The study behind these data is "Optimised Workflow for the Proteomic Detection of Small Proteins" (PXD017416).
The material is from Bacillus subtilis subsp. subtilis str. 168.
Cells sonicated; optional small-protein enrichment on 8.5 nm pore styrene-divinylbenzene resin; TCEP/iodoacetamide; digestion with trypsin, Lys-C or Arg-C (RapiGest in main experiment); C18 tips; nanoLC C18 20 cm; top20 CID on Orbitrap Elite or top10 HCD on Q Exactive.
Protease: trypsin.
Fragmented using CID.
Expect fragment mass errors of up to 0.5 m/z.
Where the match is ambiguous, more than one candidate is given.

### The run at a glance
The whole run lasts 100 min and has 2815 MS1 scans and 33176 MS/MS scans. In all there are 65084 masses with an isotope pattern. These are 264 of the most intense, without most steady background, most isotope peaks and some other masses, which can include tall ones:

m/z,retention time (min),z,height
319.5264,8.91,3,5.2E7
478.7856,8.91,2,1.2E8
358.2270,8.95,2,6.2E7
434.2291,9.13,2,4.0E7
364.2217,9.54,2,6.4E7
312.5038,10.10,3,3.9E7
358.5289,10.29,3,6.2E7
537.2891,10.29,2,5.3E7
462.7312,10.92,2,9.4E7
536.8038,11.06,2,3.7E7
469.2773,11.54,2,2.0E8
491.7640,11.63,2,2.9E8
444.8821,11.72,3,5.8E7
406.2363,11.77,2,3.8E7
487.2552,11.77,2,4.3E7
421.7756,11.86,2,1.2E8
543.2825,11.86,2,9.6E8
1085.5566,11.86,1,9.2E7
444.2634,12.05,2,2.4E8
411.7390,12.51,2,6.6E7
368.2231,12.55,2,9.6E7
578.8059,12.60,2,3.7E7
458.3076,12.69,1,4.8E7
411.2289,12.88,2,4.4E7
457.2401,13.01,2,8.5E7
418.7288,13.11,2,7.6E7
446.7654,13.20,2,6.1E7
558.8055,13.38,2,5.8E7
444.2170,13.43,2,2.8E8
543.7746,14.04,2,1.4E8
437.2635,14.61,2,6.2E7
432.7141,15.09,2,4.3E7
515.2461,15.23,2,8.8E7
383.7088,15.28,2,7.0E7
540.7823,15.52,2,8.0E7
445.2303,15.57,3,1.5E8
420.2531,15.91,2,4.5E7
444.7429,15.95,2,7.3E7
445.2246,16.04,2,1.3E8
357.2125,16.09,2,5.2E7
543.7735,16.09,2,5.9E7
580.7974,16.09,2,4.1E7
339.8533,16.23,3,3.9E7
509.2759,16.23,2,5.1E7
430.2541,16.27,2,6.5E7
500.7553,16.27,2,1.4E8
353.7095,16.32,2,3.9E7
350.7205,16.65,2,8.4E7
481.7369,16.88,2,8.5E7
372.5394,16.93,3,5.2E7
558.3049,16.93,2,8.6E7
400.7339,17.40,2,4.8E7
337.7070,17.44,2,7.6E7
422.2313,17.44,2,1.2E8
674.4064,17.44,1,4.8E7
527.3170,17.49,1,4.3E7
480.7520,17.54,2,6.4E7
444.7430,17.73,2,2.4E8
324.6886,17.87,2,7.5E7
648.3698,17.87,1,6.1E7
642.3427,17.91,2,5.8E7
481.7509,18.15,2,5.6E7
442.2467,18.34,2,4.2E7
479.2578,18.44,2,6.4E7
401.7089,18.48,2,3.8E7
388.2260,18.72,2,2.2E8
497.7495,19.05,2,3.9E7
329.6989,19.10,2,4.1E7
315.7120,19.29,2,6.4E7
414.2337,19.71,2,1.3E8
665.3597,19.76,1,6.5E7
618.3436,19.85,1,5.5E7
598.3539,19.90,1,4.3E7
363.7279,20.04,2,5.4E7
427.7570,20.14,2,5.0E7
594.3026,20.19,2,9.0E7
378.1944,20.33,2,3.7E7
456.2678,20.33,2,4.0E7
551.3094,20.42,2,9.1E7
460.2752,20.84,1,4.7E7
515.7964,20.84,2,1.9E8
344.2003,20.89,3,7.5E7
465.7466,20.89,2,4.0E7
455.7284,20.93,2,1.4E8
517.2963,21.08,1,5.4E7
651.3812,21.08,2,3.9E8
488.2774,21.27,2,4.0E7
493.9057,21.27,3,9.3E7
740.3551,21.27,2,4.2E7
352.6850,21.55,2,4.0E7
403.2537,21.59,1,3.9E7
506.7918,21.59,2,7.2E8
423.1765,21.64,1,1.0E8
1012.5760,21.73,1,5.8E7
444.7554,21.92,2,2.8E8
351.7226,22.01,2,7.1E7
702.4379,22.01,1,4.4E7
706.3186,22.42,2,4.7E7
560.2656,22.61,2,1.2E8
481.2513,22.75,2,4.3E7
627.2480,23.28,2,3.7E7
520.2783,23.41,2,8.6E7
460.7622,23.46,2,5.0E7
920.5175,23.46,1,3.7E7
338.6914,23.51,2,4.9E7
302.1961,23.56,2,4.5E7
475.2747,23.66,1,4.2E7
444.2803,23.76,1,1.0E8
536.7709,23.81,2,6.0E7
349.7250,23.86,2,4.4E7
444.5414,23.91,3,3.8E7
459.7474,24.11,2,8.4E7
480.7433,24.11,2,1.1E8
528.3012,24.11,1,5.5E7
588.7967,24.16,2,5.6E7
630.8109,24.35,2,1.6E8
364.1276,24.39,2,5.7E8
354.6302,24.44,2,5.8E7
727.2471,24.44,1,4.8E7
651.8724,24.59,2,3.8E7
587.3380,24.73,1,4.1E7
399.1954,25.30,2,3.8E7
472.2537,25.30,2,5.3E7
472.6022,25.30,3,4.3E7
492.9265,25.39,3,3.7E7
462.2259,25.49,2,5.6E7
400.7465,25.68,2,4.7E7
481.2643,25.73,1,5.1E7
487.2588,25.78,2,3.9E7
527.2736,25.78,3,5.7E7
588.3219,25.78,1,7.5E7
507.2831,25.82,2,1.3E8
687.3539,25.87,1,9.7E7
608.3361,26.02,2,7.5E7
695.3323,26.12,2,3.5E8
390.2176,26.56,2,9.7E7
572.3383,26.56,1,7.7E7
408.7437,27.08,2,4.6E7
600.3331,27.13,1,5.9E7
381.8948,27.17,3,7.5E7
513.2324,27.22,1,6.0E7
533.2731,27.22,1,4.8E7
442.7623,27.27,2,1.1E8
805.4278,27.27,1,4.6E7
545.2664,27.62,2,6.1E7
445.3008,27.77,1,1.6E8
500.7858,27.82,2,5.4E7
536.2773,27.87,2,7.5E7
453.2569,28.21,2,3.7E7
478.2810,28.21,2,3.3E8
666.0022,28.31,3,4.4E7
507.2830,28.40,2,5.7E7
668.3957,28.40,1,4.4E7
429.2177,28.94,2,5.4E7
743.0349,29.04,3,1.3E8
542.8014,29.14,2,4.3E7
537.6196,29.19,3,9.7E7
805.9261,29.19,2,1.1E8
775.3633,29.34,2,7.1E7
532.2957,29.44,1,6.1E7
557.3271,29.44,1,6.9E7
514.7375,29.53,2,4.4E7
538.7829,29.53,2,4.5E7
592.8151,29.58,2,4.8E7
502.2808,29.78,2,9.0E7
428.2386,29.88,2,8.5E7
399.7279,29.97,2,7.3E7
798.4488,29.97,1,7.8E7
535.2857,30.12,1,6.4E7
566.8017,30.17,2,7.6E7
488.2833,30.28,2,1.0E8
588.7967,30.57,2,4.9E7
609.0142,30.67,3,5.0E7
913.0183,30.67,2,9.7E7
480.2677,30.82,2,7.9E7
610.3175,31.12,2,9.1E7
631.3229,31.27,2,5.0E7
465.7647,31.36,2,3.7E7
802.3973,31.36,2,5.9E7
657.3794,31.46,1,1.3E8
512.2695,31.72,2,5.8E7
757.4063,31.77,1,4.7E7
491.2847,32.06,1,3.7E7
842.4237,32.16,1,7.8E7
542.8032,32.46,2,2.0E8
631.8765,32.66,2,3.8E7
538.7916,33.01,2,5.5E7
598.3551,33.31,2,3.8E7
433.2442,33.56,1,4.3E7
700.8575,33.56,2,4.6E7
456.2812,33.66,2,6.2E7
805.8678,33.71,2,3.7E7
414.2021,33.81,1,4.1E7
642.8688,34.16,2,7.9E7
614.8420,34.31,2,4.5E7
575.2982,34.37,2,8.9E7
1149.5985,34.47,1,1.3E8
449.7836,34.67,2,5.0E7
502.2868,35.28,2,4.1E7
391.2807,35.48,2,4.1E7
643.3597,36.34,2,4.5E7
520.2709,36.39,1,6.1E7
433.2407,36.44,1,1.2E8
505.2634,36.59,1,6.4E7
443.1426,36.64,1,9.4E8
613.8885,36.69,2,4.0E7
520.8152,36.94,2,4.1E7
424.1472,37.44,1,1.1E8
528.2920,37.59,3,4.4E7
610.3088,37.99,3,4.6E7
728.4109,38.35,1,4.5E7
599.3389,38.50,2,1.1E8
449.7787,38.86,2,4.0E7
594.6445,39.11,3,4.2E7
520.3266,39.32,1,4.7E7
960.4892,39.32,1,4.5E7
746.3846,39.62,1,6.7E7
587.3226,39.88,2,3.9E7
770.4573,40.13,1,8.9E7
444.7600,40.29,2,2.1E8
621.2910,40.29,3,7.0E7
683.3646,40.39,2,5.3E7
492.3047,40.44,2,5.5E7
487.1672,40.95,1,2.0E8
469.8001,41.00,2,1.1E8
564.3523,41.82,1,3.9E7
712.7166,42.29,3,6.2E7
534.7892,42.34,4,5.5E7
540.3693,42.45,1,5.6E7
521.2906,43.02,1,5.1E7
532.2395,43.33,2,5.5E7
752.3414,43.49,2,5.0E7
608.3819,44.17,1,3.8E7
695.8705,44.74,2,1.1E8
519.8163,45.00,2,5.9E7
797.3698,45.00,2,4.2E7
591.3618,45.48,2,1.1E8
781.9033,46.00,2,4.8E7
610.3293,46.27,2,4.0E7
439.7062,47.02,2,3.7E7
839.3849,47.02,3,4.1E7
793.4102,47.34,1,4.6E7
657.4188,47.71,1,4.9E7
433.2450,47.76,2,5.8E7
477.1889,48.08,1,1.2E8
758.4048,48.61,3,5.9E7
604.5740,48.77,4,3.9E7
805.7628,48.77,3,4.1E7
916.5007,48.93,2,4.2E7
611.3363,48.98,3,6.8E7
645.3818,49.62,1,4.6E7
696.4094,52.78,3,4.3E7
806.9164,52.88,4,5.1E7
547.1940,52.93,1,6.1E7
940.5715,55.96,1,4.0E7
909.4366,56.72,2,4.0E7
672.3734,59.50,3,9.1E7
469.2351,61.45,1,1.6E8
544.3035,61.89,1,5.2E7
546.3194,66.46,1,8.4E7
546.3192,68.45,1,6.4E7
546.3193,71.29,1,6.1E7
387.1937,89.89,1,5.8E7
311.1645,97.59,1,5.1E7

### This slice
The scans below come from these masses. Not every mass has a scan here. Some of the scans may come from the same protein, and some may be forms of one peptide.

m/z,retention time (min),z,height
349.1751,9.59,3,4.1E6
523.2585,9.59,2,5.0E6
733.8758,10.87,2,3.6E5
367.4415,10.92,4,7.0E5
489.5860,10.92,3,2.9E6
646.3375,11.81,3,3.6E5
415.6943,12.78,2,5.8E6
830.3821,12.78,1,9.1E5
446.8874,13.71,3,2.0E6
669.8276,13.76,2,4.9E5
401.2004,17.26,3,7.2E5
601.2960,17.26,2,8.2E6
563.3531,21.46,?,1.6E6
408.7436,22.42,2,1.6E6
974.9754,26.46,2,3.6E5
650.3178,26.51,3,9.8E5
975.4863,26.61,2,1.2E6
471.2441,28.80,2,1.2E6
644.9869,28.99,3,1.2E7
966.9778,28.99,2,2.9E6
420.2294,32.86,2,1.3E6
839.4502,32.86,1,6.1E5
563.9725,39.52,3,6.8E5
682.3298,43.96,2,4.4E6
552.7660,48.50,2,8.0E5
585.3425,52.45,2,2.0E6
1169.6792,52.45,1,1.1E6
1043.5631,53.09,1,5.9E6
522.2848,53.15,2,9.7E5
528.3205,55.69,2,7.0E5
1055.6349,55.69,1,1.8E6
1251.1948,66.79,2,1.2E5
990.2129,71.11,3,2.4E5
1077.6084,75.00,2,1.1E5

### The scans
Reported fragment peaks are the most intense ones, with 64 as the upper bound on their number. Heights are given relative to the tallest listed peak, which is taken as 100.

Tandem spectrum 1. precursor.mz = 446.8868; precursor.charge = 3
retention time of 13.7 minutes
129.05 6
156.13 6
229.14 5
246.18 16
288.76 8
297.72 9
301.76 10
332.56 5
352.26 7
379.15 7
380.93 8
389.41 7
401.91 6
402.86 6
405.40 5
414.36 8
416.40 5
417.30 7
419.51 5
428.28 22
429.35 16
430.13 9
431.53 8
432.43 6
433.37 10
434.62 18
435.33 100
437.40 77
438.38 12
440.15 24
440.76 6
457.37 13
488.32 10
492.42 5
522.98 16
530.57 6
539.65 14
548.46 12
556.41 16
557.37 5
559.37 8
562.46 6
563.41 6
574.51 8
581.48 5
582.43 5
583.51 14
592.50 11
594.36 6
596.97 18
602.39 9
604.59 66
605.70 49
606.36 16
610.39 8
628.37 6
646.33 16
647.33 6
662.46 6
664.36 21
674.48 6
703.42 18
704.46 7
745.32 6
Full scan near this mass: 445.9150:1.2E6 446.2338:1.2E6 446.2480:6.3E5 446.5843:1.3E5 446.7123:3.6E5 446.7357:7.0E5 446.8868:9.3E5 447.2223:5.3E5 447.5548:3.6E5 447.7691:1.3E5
Best candidate: KDQMIEHTISH
P(correct): 98%
Peak assignments: 156.13 [y1 +H]; 457.37 [y4 +TIS]; 594.36 [y5 +H]; 297.72 [y5++]; 548.46 [y9++]; 745.32 [b6]; 492.42 [b8++ +HT]; 592.50 [b10++ +IS]; 583.51 [b10-H2O++]

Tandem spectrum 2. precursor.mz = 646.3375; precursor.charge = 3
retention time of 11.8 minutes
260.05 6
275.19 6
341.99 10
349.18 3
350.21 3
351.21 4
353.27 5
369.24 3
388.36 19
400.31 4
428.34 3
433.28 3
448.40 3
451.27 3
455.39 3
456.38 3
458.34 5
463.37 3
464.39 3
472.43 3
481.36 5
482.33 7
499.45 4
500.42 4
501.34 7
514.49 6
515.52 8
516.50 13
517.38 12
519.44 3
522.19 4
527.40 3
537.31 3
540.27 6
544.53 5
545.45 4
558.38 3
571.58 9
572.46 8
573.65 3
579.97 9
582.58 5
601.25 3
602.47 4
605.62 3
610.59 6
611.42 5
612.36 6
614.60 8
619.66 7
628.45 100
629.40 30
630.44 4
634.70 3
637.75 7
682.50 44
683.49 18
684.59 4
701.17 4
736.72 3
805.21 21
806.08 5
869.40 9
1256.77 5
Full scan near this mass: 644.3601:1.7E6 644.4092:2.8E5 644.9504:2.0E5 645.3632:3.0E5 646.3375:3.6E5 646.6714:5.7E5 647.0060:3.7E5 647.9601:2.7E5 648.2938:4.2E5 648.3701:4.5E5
Best candidate: TVKHAMGTSDNIPANPKR
P(correct): 99%
Peak assignments: 400.31 [y3 +PKR]; 682.50 [y6 +PAN]; 341.99 [y6++]; 805.21 [y15++]; 869.40 [y16++ +K]; 579.97 [y16+++]; 537.31 [b5]; 571.58 [b11++]; 628.45 [b12++ +I]; 683.49 [y6 isotope]

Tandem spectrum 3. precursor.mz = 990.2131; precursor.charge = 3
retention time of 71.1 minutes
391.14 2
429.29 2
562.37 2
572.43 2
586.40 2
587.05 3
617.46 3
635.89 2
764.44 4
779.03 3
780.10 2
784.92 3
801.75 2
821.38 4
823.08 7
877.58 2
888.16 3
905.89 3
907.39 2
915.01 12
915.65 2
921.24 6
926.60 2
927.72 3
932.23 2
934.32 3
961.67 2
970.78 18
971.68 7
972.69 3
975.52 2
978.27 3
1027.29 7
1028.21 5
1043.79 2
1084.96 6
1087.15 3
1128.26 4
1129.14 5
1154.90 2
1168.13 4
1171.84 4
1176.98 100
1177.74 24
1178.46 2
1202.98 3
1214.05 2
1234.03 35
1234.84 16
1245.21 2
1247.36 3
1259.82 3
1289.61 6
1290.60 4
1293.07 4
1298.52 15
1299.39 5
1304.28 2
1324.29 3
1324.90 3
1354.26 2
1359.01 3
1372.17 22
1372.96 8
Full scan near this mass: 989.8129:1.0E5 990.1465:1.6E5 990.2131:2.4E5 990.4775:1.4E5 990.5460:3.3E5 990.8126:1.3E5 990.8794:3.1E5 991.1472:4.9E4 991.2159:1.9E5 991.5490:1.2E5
Best candidate: LLFENPSDIVSLIEAGVPIKTVNVGGMR
P(correct): 99%
Peak assignments: 764.44 [y15++]; 877.58 [y17++ +LI]; 921.24 [y18++ +S]; 970.78 [y19++ +V]; 1027.29 [y20++ +I]; 1128.26 [y22++ +SD]; 1176.98 [y23++ +P]; 1234.03 [y24++ +N]; 1298.52 [y25++ +E]; 1372.17 [y26++ +F]; 915.01 [y26+++]; 617.46 [b5]

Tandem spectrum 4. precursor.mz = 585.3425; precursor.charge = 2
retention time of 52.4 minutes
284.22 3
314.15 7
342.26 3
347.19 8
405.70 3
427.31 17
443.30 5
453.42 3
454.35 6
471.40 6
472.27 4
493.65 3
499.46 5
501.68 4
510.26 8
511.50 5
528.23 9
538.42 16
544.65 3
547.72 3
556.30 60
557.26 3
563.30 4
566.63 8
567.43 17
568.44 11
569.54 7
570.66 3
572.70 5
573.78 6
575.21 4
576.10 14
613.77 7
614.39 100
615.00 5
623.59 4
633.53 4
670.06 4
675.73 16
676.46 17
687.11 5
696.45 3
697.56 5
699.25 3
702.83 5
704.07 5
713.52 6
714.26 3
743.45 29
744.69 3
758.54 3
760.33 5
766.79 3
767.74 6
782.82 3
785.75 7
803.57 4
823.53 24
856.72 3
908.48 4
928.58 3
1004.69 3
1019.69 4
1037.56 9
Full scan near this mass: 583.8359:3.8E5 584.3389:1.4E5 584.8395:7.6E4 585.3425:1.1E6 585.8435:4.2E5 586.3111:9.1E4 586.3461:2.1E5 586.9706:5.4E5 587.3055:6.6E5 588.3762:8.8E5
Best candidate: SIIIEPGITLN
P(correct): 99%
Peak assignments: 347.19 [y3 +TLN]; 614.39 [y6 +PGI]; 743.45 [y7 +E]; 314.15 [b3 +SII]; 427.31 [b4 +I]; 556.30 [b5 +E]; 823.53 [b8 +PGI]; 1037.56 [b10 +TL]; 443.30 [y4-NH3]; 538.42 [b5-H2O]; 1019.69 [b10-H2O]; 576.10 [prec-H2O++]; 557.26 [b5 isotope]

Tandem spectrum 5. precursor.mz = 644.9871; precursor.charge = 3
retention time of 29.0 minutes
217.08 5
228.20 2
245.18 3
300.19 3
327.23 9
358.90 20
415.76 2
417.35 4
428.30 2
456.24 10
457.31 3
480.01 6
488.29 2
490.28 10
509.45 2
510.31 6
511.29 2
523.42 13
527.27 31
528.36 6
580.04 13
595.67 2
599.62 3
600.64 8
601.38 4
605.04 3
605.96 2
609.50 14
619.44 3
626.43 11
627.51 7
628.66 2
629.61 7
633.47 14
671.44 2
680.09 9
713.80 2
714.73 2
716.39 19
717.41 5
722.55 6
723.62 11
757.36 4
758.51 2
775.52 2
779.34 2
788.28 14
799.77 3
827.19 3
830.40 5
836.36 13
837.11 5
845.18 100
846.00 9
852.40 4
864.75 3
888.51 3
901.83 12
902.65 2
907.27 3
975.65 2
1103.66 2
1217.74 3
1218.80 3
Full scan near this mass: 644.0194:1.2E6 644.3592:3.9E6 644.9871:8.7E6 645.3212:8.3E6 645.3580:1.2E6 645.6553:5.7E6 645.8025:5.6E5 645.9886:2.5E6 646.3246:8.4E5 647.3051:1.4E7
Best candidate: MINESTVLSKNPEMPSR
P(correct): 99%
Peak assignments: 490.28 [y4]; 716.39 [y6 +PE]; 830.40 [y7 +N]; 523.42 [y9++ +SK]; 580.04 [y10++ +L]; 680.09 [y12++ +TV]; 723.62 [y13++ +S]; 845.18 [y15++ +NE]; 901.83 [y16++ +I]; 888.51 [b8]; 1103.66 [b10 +SK]; 609.50 [b11++ +N]; 217.08 [a2]; 788.28 [y14++ or b14++]; 717.41 [y6 isotope]

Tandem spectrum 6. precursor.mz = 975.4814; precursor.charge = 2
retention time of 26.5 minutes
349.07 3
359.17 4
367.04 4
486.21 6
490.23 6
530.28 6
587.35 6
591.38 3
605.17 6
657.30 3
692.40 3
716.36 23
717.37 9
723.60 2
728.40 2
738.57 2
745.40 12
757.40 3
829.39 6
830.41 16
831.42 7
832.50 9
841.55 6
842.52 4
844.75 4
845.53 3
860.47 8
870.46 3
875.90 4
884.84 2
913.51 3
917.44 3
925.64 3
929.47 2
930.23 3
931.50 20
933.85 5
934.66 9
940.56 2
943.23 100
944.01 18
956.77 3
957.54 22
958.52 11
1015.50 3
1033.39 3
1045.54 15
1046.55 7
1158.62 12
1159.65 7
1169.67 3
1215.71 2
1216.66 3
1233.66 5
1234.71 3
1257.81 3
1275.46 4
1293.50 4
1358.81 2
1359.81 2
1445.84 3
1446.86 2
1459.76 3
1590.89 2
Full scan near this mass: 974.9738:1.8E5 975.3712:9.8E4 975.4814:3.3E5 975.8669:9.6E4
Best candidate: M[Oxidation]INESTVLSKNPEMPSR via the M+1 peak
P(correct): 99%
Peak assignments: 359.17 [y3 +PSR]; 490.23 [y4 +M]; 716.36 [y6 +PE]; 830.41 [y7 +N]; 958.52 [y8 +K]; 1045.54 [y9 +S]; 1158.62 [y10 +L]; 1257.81 [y11 +V]; 1358.81 [y12 +T]; 1445.84 [y13 +S]; 723.60 [y13++]; 591.38 [b5]; 692.40 [b6 +T]; 1233.66 [b11]; 1459.76 [b13 +PE]; 1590.89 [b14 +M]; 940.56 [y8-H2O]; 486.21 [b4-H2O]; 1215.71 [b11-H2O]; 1216.66 [b11-NH3]; 717.37 [y6 isotope]; 831.42 [y7 isotope]; 1046.55 [y9 isotope]; 1159.65 [y10 isotope]; 1234.71 [b11 isotope]; 1359.81 [y12 isotope]; 1446.86 [y13 isotope]

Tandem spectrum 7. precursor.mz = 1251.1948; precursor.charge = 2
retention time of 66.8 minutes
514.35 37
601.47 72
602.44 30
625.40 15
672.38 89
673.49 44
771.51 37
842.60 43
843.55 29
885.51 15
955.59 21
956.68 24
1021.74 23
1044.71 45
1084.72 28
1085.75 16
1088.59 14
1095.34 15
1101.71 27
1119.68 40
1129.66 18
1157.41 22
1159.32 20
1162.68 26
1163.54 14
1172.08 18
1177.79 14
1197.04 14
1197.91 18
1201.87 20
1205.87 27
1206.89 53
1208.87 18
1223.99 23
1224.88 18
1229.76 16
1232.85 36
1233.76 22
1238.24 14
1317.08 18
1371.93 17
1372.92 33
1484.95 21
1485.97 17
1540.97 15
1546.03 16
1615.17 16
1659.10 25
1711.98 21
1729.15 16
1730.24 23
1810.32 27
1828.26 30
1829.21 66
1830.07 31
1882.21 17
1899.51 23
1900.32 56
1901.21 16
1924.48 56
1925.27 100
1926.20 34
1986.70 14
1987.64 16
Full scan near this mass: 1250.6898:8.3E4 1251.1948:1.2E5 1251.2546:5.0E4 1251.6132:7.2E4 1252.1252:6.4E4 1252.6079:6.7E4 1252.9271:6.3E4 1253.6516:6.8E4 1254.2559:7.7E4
Best candidate: SMPLFPIGIVMQLTELSARQIR via the M+1 peak
P(correct): 55%
Peak assignments: 1828.26 [y16]; 1925.27 [y17 +P]; 956.68 [b9]; 955.59 [y8-NH3]; 843.55 [b8 or y7]; 1926.20 [y17 isotope]

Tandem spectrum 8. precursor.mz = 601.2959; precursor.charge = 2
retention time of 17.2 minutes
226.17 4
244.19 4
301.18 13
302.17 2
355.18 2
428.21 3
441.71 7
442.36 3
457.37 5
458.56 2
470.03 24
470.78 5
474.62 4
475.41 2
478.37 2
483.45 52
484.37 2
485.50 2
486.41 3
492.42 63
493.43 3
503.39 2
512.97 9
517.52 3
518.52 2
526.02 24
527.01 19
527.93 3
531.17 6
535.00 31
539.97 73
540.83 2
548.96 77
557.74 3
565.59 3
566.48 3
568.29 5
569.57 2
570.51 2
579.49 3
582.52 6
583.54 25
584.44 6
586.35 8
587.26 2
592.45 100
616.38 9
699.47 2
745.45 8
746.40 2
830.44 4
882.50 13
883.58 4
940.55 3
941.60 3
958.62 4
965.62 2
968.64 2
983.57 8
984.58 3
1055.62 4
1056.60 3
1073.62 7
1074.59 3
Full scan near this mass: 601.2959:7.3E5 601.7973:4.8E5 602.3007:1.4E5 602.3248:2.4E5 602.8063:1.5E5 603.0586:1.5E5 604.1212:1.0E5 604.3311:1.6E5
Compared with scan 1, this peptide measures about 137.06 Da lighter. Recurring here: that scan's b6 and b8++. Moved by the same mass: scan 1's y5 to 457.37 (y4 here).
Best candidate: KDQMIEHTIS
P(correct): 99%
Peak assignments: 457.37 [y4]; 586.35 [y5 +E]; 699.47 [y6 +I]; 830.44 [y7 +M]; 958.62 [y8 +Q]; 1073.62 [y9 +D]; 244.19 [b2 +KD]; 503.39 [b4 +QM]; 616.38 [b5 +I]; 745.45 [b6 +E]; 882.50 [b7 +H]; 983.57 [b8 +T]; 492.42 [b8++]; 548.96 [b9++ +I]; 568.29 [y5-H2O]; 940.55 [y8-H2O]; 1055.62 [y9-H2O]; 226.17 [b2-H2O]; 355.18 [b3-NH3]; 486.41 [b4-NH3]; 965.62 [b8-H2O]; 483.45 [b8-H2O++]; 539.97 [b9-H2O++]; 592.45 [prec-H2O++]; 458.56 [y4 isotope]; 587.26 [y5 isotope]; 746.40 [b6 isotope]; 883.58 [b7 isotope]; 984.58 [b8 isotope]; 1074.59 [y9 isotope]

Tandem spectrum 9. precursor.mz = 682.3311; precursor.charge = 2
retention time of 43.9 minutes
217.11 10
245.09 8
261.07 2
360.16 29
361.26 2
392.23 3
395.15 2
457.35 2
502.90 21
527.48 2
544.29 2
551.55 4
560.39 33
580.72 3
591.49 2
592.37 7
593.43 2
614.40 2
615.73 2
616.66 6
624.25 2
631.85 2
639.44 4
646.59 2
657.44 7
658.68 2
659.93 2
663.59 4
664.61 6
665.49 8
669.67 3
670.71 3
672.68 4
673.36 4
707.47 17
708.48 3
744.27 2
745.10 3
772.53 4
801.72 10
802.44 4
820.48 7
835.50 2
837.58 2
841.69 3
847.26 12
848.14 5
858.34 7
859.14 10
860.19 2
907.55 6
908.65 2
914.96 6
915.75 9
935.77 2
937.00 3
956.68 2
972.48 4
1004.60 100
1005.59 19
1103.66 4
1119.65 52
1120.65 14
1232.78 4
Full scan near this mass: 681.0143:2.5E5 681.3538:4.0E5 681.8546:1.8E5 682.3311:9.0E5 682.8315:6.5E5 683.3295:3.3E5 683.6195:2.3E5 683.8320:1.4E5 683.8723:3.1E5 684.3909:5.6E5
Best candidate: MLDPSIDSLMNK
P(correct): 99%
Peak assignments: 392.23 [y3 +MNK]; 592.37 [y5 +SL]; 707.47 [y6 +D]; 820.48 [y7 +I]; 907.55 [y8 +S]; 1004.60 [y9 +P]; 502.90 [y9++]; 1119.65 [y10 +D]; 560.39 [y10++]; 1232.78 [y11 +L]; 245.09 [b2 +ML]; 360.16 [b3 +D]; 457.35 [b4 +P]; 544.29 [b5 +S]; 657.44 [b6 +I]; 772.53 [b7 +D]; 972.48 [b9 +SL]; 1103.66 [b10 +M]; 802.44 [y7-H2O]; 639.44 [b6-H2O]; 217.11 [a2]; 673.36 [prec-H2O++]; 361.26 [b3 isotope]; 593.43 [y5 isotope]; 708.48 [y6 isotope]; 908.65 [y8 isotope]; 1005.59 [y9 isotope]; 1120.65 [y10 isotope]

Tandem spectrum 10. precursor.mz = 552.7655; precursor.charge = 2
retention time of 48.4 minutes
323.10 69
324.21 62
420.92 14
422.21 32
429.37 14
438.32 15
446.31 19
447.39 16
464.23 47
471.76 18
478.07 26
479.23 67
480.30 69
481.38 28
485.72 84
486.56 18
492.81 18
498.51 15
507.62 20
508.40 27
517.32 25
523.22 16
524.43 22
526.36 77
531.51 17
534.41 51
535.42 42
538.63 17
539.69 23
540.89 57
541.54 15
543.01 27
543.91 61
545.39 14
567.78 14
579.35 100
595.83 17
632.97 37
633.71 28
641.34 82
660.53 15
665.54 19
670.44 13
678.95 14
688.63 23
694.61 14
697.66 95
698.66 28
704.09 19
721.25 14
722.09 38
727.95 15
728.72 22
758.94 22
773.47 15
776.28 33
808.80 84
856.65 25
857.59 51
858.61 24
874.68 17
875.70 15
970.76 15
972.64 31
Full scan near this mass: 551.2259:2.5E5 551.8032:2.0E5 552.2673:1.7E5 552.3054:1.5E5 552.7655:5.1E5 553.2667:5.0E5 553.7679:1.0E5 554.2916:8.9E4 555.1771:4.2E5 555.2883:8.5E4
Best candidate: LDPSIDSLMN
P(correct): 50%
Peak assignments: 464.23 [y4]; 579.35 [y5 +D]; 526.36 [b5]; 641.34 [b6 +D]; 972.64 [b9 +SLM]; 446.31 [y4-H2O]; 508.40 [b5-H2O]; 543.91 [prec-H2O++]

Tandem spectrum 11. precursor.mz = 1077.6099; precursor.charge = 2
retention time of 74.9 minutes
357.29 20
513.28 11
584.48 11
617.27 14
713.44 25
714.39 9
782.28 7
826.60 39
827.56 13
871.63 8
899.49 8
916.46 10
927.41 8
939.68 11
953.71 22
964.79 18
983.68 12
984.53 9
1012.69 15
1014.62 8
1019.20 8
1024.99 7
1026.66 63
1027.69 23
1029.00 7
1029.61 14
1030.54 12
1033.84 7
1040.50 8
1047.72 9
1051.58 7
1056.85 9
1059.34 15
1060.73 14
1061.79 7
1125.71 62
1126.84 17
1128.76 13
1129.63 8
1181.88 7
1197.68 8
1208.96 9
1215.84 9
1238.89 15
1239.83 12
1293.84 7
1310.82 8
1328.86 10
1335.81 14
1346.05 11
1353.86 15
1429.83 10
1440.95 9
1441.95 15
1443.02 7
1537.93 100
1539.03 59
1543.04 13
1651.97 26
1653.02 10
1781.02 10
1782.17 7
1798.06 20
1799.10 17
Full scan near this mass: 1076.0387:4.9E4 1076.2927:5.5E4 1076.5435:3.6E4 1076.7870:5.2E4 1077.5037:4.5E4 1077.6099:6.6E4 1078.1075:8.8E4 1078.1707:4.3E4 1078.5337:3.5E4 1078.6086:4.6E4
Best candidate: LLFENPSDIVSLIEAGVPIK
P(correct): 99%
Peak assignments: 357.29 [y3 +PIK]; 513.28 [y5 +GV]; 584.48 [y6 +A]; 713.44 [y7 +E]; 826.60 [y8 +I]; 939.68 [y9 +L]; 1026.66 [y10 +S]; 1125.71 [y11 +V]; 1238.89 [y12 +I]; 1353.86 [y13 +D]; 1440.95 [y14 +S]; 1537.93 [y15 +P]; 1651.97 [y16 +N]; 1781.02 [y17 +E]; 964.79 [y18++ +F]; 617.27 [b5]; 714.39 [b6 +P]; 916.46 [b8 +SD]; 1029.61 [b9 +I]; 1128.76 [b10 +V]; 1328.86 [b12 +SL]; 1441.95 [b13 +I]; 1798.06 [b17]; 1335.81 [y13-H2O]; 899.49 [b8-NH3]; 1197.68 [b11-H2O]; 1310.82 [b12-H2O]; 827.56 [y8 isotope]; 1027.69 [y10 isotope]; 1126.84 [y11 isotope]; 1129.63 [b10 isotope]; 1239.83 [y12 isotope]; 1443.02 [b13 isotope]; 1539.03 [y15 isotope]; 1653.02 [y16 isotope]; 1782.17 [y17 isotope]; 1799.10 [b17 isotope]

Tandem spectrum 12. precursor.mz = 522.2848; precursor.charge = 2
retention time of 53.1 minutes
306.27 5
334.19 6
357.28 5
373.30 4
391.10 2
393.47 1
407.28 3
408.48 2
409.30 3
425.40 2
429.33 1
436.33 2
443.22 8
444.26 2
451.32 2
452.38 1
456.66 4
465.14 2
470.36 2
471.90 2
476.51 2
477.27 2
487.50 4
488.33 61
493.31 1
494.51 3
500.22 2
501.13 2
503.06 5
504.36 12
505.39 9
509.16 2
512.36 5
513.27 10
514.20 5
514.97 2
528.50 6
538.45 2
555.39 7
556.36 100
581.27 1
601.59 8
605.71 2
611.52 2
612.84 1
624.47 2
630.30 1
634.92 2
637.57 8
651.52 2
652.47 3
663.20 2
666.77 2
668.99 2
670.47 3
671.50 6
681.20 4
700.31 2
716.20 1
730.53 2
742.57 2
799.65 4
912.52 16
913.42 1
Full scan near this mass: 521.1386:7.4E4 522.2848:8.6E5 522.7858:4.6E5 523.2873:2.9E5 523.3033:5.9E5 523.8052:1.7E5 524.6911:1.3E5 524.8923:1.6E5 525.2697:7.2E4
Best candidate: ALEEIDAGLL
P(correct): 99%
Peak assignments: 373.30 [y4]; 488.33 [y5 +D]; 443.22 [b4]; 556.36 [b5 +I]; 671.50 [b6 +D]; 912.52 [b9 +AGL]; 538.45 [b5-H2O]; 513.27 [prec-H2O++]; 444.26 [b4 isotope]; 913.42 [b9 isotope]

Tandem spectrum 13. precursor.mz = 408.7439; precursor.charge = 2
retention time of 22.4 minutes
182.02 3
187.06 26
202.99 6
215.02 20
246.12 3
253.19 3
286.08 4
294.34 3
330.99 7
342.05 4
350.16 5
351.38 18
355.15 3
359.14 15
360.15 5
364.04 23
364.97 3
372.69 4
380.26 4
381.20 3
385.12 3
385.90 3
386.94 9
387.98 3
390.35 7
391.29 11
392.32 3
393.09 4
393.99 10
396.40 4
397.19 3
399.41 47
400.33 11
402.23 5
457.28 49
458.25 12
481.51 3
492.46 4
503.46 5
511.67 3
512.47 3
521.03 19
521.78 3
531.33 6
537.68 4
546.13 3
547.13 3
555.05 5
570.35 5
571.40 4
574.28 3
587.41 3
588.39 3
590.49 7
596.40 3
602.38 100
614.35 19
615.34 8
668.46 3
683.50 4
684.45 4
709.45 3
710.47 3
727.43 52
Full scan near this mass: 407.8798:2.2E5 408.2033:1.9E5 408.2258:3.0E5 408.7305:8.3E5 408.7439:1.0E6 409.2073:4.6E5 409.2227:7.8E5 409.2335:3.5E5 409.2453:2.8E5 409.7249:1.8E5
Best candidate: unknown

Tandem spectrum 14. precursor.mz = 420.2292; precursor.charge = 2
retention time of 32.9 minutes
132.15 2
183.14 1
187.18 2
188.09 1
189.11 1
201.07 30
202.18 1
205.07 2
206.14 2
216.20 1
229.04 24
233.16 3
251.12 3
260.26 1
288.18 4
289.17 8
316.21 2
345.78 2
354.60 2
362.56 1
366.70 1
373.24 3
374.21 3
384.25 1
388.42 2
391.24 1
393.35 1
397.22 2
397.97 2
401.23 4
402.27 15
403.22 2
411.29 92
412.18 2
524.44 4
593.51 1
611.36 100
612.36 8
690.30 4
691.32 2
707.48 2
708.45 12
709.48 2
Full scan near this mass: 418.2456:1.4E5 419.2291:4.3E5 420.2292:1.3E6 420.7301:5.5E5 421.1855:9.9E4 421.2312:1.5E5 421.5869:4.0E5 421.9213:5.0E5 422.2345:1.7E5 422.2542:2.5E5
Best candidate: LDSKYTL
P(correct): 90%
Peak assignments: 132.15 [y1 +L]; 233.16 [y2 +T]; 524.44 [y4 +KY]; 611.36 [y5 +S]; 229.04 [b2 +LD]; 316.21 [b3 +S]; 708.45 [b6 +KYT]; 690.30 [b6-H2O]; 201.07 [a2]; 288.18 [a3]; 411.29 [prec-H2O++]; 612.36 [y5 isotope]

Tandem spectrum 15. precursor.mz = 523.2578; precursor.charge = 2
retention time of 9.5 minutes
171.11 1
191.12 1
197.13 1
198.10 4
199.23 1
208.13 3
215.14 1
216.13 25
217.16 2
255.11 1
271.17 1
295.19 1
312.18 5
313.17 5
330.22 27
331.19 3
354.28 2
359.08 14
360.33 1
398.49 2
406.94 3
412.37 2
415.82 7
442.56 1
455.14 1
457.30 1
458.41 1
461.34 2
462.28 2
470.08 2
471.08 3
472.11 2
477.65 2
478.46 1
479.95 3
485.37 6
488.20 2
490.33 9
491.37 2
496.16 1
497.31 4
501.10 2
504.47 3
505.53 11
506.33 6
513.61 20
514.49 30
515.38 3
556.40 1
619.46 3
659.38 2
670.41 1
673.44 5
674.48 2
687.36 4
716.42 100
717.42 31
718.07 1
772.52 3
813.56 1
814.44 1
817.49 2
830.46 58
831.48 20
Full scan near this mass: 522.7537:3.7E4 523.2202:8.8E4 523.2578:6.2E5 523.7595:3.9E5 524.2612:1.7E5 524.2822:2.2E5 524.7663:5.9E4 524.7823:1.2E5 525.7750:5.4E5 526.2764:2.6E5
Against scan 5, this peptide measures about 887.44 Da lighter. The peaks in common include that scan's y4, y6 and y7. Shifted by that mass: scan 5's b10 to 216.13 (b2 here).
Best candidate: SKNPEMPSR
P(correct): 99%
Peak assignments: 490.33 [y4]; 619.46 [y5 +E]; 716.42 [y6 +P]; 830.46 [y7 +N]; 415.82 [y7++]; 479.95 [y8++ +K]; 216.13 [b2 +SK]; 330.22 [b3 +N]; 687.36 [b6 +PEM]; 198.10 [b2-H2O]; 312.18 [b3-H2O]; 359.08 [y3 or y6++]; 514.49 [prec-H2O++]; 491.37 [y4 isotope]; 717.42 [y6 isotope]; 831.48 [y7 isotope]

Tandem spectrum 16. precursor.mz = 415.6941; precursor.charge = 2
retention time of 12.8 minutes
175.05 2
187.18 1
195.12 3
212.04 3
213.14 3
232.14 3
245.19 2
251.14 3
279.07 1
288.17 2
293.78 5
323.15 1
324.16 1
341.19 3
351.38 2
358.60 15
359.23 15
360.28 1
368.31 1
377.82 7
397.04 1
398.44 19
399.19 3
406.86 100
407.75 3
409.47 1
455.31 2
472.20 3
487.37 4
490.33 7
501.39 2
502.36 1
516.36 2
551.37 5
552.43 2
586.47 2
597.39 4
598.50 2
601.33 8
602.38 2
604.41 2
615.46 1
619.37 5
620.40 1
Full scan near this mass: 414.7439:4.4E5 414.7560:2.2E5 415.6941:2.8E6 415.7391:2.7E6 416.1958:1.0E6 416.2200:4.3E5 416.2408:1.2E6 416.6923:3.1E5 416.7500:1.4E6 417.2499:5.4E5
Relative to scan 15, the neutral mass is about 215.13 Da lighter. The peaks in common include scan 15's y4 and y5. Shifted by that mass: that scan's b6 to 472.20 (b4 here).
Best candidate: NPEMPSR
P(correct): 95%
Peak assignments: 359.23 [y3 +PSR]; 490.33 [y4 +M]; 619.37 [y5 +E]; 358.60 [y6++ +P]; 212.04 [b2 +NP]; 472.20 [b4 +EM]; 601.33 [y5-H2O]; 195.12 [b2-NH3]; 406.86 [prec-H2O++]; 360.28 [y3 isotope]; 620.40 [y5 isotope]

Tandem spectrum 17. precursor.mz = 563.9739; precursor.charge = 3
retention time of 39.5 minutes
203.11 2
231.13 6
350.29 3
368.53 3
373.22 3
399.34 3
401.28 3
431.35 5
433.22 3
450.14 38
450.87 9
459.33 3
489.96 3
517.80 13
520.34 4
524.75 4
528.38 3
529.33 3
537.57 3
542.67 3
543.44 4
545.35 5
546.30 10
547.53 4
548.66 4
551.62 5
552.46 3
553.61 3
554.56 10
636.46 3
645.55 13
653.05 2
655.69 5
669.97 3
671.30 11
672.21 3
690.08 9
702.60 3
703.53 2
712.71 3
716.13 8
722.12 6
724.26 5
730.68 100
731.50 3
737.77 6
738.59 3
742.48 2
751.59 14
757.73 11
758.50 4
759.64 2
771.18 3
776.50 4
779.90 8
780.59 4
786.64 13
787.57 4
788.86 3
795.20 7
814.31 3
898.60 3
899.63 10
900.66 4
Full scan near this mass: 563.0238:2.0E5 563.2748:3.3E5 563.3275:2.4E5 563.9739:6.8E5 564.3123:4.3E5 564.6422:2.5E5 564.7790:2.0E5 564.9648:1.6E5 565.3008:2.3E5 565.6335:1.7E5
Best candidate: TEGISTTKIKEEIAGL
P(correct): 90%
Peak assignments: 645.55 [y12++]; 730.68 [y14++ +GI]; 231.13 [b2 +TE]; 401.28 [b4 +GI]; 751.59 [b14++]; 779.90 [b15++ +G]; 203.11 [a2]

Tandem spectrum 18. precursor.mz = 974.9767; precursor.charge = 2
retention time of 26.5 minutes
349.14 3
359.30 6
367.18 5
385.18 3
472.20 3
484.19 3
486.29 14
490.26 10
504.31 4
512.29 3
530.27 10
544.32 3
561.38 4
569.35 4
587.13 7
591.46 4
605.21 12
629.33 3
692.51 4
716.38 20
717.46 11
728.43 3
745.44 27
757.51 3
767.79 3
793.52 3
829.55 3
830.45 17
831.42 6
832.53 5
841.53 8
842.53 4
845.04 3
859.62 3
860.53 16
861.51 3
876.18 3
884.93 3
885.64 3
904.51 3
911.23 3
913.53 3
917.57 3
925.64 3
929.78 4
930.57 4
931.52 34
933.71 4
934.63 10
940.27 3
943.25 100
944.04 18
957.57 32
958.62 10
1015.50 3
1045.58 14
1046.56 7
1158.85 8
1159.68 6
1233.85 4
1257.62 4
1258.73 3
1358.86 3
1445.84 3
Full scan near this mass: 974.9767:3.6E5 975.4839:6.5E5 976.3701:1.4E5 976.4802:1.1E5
Relative to scan 5, the neutral mass is about 16.00 Da heavier. The peaks in common include that scan's y4, y6 and y7. Moved by the same mass: that scan's b8 to 904.51.
Best candidate: M[Oxidation]INESTVLSKNPEMPSR
P(correct): 99%
Peak assignments: 359.30 [y3 +PSR]; 490.26 [y4 +M]; 716.38 [y6 +PE]; 830.45 [y7 +N]; 1045.58 [y9 +SK]; 1158.85 [y10 +L]; 1358.86 [y12 +TV]; 1445.84 [y13 +S]; 504.31 [b4]; 904.51 [b8]; 472.20 [y4-H2O]; 486.29 [b4-H2O]; 717.46 [y6 isotope]; 831.42 [y7 isotope]; 1046.56 [y9 isotope]; 1159.68 [y10 isotope]

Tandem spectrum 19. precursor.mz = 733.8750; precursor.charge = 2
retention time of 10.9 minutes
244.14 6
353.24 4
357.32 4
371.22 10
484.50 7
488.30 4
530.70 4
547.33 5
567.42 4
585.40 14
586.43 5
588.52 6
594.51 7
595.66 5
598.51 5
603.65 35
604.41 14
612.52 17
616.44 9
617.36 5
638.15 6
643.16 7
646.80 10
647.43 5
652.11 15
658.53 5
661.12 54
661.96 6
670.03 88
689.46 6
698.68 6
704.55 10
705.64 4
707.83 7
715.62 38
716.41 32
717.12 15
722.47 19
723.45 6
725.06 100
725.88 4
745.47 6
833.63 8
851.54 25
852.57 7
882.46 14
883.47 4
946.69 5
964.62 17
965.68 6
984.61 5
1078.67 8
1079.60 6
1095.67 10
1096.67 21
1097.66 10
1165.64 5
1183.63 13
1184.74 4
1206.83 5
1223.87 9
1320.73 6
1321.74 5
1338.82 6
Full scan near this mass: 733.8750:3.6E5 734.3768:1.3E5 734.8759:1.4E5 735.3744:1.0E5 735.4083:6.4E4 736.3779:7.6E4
Against scan 1, this peptide measures about 128.10 Da heavier. The peaks in common include scan 1's b6. Moved by the same mass, divided by the ion's charge: scan 1's y4 to 585.40 (y5 here), y5 to 722.47 (y6 here), y9++ to 612.52 (y10++ here).
Best candidate: KDQMIEHTISHK
P(correct): 99%
Peak assignments: 371.22 [y3 +SHK]; 484.50 [y4 +I]; 585.40 [y5 +T]; 722.47 [y6 +H]; 851.54 [y7 +E]; 964.62 [y8 +I]; 1095.67 [y9 +M]; 1223.87 [y10 +Q]; 612.52 [y10++]; 1338.82 [y11 +D]; 670.03 [y11++]; 244.14 [b2 +KD]; 616.44 [b5 +QMI]; 745.47 [b6 +E]; 882.46 [b7 +H]; 1096.67 [b9 +TI]; 1183.63 [b10 +S]; 353.24 [y3-H2O]; 567.42 [y5-H2O]; 704.55 [y6-H2O]; 946.69 [y8-H2O]; 603.65 [y10-H2O++]; 598.51 [b5-H2O]; 1165.64 [b10-H2O]; 652.11 [b11-H2O++]; 588.52 [a5]; 661.12 [b11++ or y11-H2O++]; 725.06 [prec-H2O++]; 586.43 [y5 isotope]; 705.64 [y6-H2O isotope]; 723.45 [y6 isotope]; 852.57 [y7 isotope]; 883.47 [b7 isotope]; 1097.66 [b9 isotope]; 1184.74 [b10 isotope]

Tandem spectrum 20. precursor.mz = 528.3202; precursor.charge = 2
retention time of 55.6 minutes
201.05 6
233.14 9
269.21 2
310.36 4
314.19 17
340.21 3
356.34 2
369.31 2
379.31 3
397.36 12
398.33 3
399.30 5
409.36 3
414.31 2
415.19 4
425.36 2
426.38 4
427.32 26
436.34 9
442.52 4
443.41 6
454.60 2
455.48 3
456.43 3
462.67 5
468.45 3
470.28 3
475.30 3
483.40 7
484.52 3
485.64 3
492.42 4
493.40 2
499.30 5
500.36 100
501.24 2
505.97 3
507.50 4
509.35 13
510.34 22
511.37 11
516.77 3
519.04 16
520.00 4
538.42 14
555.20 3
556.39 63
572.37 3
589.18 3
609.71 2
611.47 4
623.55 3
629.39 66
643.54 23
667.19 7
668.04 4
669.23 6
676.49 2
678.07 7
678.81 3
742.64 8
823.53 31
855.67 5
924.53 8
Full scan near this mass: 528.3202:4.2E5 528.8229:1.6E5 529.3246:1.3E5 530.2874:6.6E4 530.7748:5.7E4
Compared with scan 4, this peptide measures about 114.04 Da lighter. Recurring here: that scan's b3, b4, b5 and b8. Shifted by that mass: that scan's y3 to 233.14 (y2 here), y6 to 500.36 (y5 here), y7 to 629.39 (y6 here).
Best candidate: SIIIEPGITL
P(correct): 99%
Peak assignments: 233.14 [y2 +TL]; 500.36 [y5 +PGI]; 629.39 [y6 +E]; 742.64 [y7 +I]; 314.19 [b3 +SII]; 427.32 [b4 +I]; 556.39 [b5 +E]; 823.53 [b8 +PGI]; 924.53 [b9 +T]; 409.36 [b4-H2O]; 538.42 [b5-H2O]; 399.30 [a4]; 501.24 [y5 isotope]

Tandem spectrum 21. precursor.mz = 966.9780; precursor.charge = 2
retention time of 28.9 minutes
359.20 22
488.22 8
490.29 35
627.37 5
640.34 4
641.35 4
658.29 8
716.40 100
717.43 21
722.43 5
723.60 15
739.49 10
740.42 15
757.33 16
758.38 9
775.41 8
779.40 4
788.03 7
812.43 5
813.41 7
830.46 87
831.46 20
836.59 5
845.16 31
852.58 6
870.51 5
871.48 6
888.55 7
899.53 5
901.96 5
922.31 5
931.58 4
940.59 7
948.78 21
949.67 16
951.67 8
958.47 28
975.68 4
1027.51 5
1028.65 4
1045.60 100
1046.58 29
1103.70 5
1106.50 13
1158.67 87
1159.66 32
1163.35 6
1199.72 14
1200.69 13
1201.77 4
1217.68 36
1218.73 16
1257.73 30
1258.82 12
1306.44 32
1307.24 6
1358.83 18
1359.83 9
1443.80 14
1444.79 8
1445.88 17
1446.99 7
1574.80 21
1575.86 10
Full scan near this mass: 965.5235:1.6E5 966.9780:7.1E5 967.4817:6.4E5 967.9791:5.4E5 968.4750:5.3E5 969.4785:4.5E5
Same neutral mass as scan 5, in a different charge state and at about the same time. Shared peaks include scan 5's b8, b10, y4, y6, y7, y13++ and y15++.
Best candidate: MINESTVLSKNPEMPSR
P(correct): 99%
Peak assignments: 490.29 [y4]; 716.40 [y6 +PE]; 830.46 [y7 +N]; 1045.60 [y9 +SK]; 1158.67 [y10 +L]; 1257.73 [y11 +V]; 1358.83 [y12 +T]; 1445.88 [y13 +S]; 723.60 [y13++]; 845.16 [y15++ +NE]; 488.22 [b4]; 775.41 [b7 +STV]; 888.55 [b8 +L]; 975.68 [b9 +S]; 1103.70 [b10 +K]; 1217.68 [b11 +N]; 1443.80 [b13 +PE]; 722.43 [b13++]; 812.43 [y7-H2O]; 813.41 [y7-NH3]; 940.59 [y8-H2O]; 1027.51 [y9-H2O]; 658.29 [b6-H2O]; 757.33 [b7-H2O]; 870.51 [b8-H2O]; 871.48 [b8-NH3]; 1199.72 [b11-H2O]; 359.20 [b3 or y3]; 1574.80 [y14 or b14]; 717.43 [y6 isotope]; 831.46 [y7 isotope]; 1046.58 [y9 isotope]; 1159.66 [y10 isotope]; 1218.73 [b11 isotope]; 1258.82 [y11 isotope]; 1359.83 [y12 isotope]; 1444.79 [b13 isotope]; 1446.99 [y13 isotope]

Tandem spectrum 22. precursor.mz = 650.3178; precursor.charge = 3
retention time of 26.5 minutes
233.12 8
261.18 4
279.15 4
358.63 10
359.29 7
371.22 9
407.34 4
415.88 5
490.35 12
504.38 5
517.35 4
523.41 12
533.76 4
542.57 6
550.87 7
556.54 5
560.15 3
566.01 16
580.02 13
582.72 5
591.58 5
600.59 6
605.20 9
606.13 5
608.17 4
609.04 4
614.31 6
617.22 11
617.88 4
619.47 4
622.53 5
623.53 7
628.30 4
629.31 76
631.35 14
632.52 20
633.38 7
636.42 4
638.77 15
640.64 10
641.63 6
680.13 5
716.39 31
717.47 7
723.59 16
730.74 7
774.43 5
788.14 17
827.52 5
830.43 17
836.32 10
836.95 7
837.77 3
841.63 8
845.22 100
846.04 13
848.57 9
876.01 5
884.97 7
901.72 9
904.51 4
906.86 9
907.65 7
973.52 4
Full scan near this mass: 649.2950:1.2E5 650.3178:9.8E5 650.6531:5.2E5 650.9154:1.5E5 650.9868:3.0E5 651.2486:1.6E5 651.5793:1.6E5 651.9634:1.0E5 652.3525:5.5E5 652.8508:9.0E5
The same neutral mass as scan 18, in a different charge state and at about the same time. The peaks in common include that scan's b4, b8, y3, y4, y6 and y7.
Best candidate: M[Oxidation]INESTVLSKNPEMPSR
P(correct): 99%
Peak assignments: 359.29 [y3 +PSR]; 490.35 [y4 +M]; 619.47 [y5 +E]; 716.39 [y6 +P]; 358.63 [y6++]; 830.43 [y7 +N]; 523.41 [y9++ +SK]; 580.02 [y10++ +L]; 629.31 [y11++ +V]; 680.13 [y12++ +T]; 723.59 [y13++ +S]; 788.14 [y14++ +E]; 845.22 [y15++ +N]; 901.72 [y16++ +I]; 261.18 [b2 +M[Oxidation]I]; 504.38 [b4 +NE]; 904.51 [b8]; 617.22 [b11++ +SKN]; 233.12 [a2]; 717.47 [y6 isotope]

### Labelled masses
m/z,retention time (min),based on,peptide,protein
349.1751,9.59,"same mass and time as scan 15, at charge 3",SKNPEMPSR,yxbA
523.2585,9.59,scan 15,SKNPEMPSR,yxbA
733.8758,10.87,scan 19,KDQMIEHTISHK,rpoZ
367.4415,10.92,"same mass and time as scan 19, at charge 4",KDQMIEHTISHK,rpoZ
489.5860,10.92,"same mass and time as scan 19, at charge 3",KDQMIEHTISHK,rpoZ
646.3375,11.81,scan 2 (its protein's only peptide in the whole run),TVKHAMGTSDNIPANPKR,yfiY (rests on one peptide)
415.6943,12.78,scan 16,NPEMPSR,yxbA
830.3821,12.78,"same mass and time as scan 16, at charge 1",NPEMPSR,yxbA
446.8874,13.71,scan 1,KDQMIEHTISH,rpoZ
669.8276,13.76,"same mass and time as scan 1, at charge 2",KDQMIEHTISH,rpoZ
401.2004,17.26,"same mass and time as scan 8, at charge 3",KDQMIEHTIS,rpoZ
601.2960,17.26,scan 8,KDQMIEHTIS,rpoZ
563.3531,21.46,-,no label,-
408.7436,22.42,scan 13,no label,-
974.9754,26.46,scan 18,M[Oxidation]INESTVLSKNPEMPSR,yxbA
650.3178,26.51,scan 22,M[Oxidation]INESTVLSKNPEMPSR,yxbA
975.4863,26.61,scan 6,M[Oxidation]INESTVLSKNPEMPSR via the M+1 peak,yxbA
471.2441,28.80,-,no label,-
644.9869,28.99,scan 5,MINESTVLSKNPEMPSR,yxbA
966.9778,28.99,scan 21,MINESTVLSKNPEMPSR,yxbA
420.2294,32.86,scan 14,LDSKYTL,rpoZ
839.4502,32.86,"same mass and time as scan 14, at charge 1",LDSKYTL,rpoZ
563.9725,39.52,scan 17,TEGISTTKIKEEIAGL,tagD
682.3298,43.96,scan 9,MLDPSIDSLMNK,rpoZ
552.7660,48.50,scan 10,LDPSIDSLMN (uncertain),"rpoZ, if the peptide is right"
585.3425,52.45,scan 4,SIIIEPGITLN,yxbA
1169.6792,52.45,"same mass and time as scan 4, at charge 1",SIIIEPGITLN,yxbA
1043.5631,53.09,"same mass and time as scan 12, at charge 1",ALEEIDAGLL,rpoZ
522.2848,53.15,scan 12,ALEEIDAGLL,rpoZ
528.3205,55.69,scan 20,SIIIEPGITL,yxbA
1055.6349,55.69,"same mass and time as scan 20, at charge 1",SIIIEPGITL,yxbA
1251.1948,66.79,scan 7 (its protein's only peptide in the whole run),SMPLFPIGIVMQLTELSARQIR via the M+1 peak (uncertain),"glnR, if the peptide is right (rests on one peptide)"
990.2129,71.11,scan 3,LLFENPSDIVSLIEAGVPIKTVNVGGMR,levE
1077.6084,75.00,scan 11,LLFENPSDIVSLIEAGVPIK,levE

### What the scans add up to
- Scans 1, 8, 9, 12, 14 and 19: 6 peptides of DNA-directed RNA polymerase subunit omega (rpoZ, O35011). These scans cover residues 1-19, 34-45 and 50-59 of its 67 residues. Scan 10 may belong here too.
- Scans 3 and 11: 2 peptides of PTS system fructose-specific EIIB component (levE, P26380). These scans cover residues 82-109 of its 163 residues.
- Scans 4, 5, 6, 15, 16, 18, 20, 21 and 22: 5 peptides of Uncharacterized protein YxbA (yxbA, P46325). These scans cover residues 1-17 and 22-32 of its 89 residues.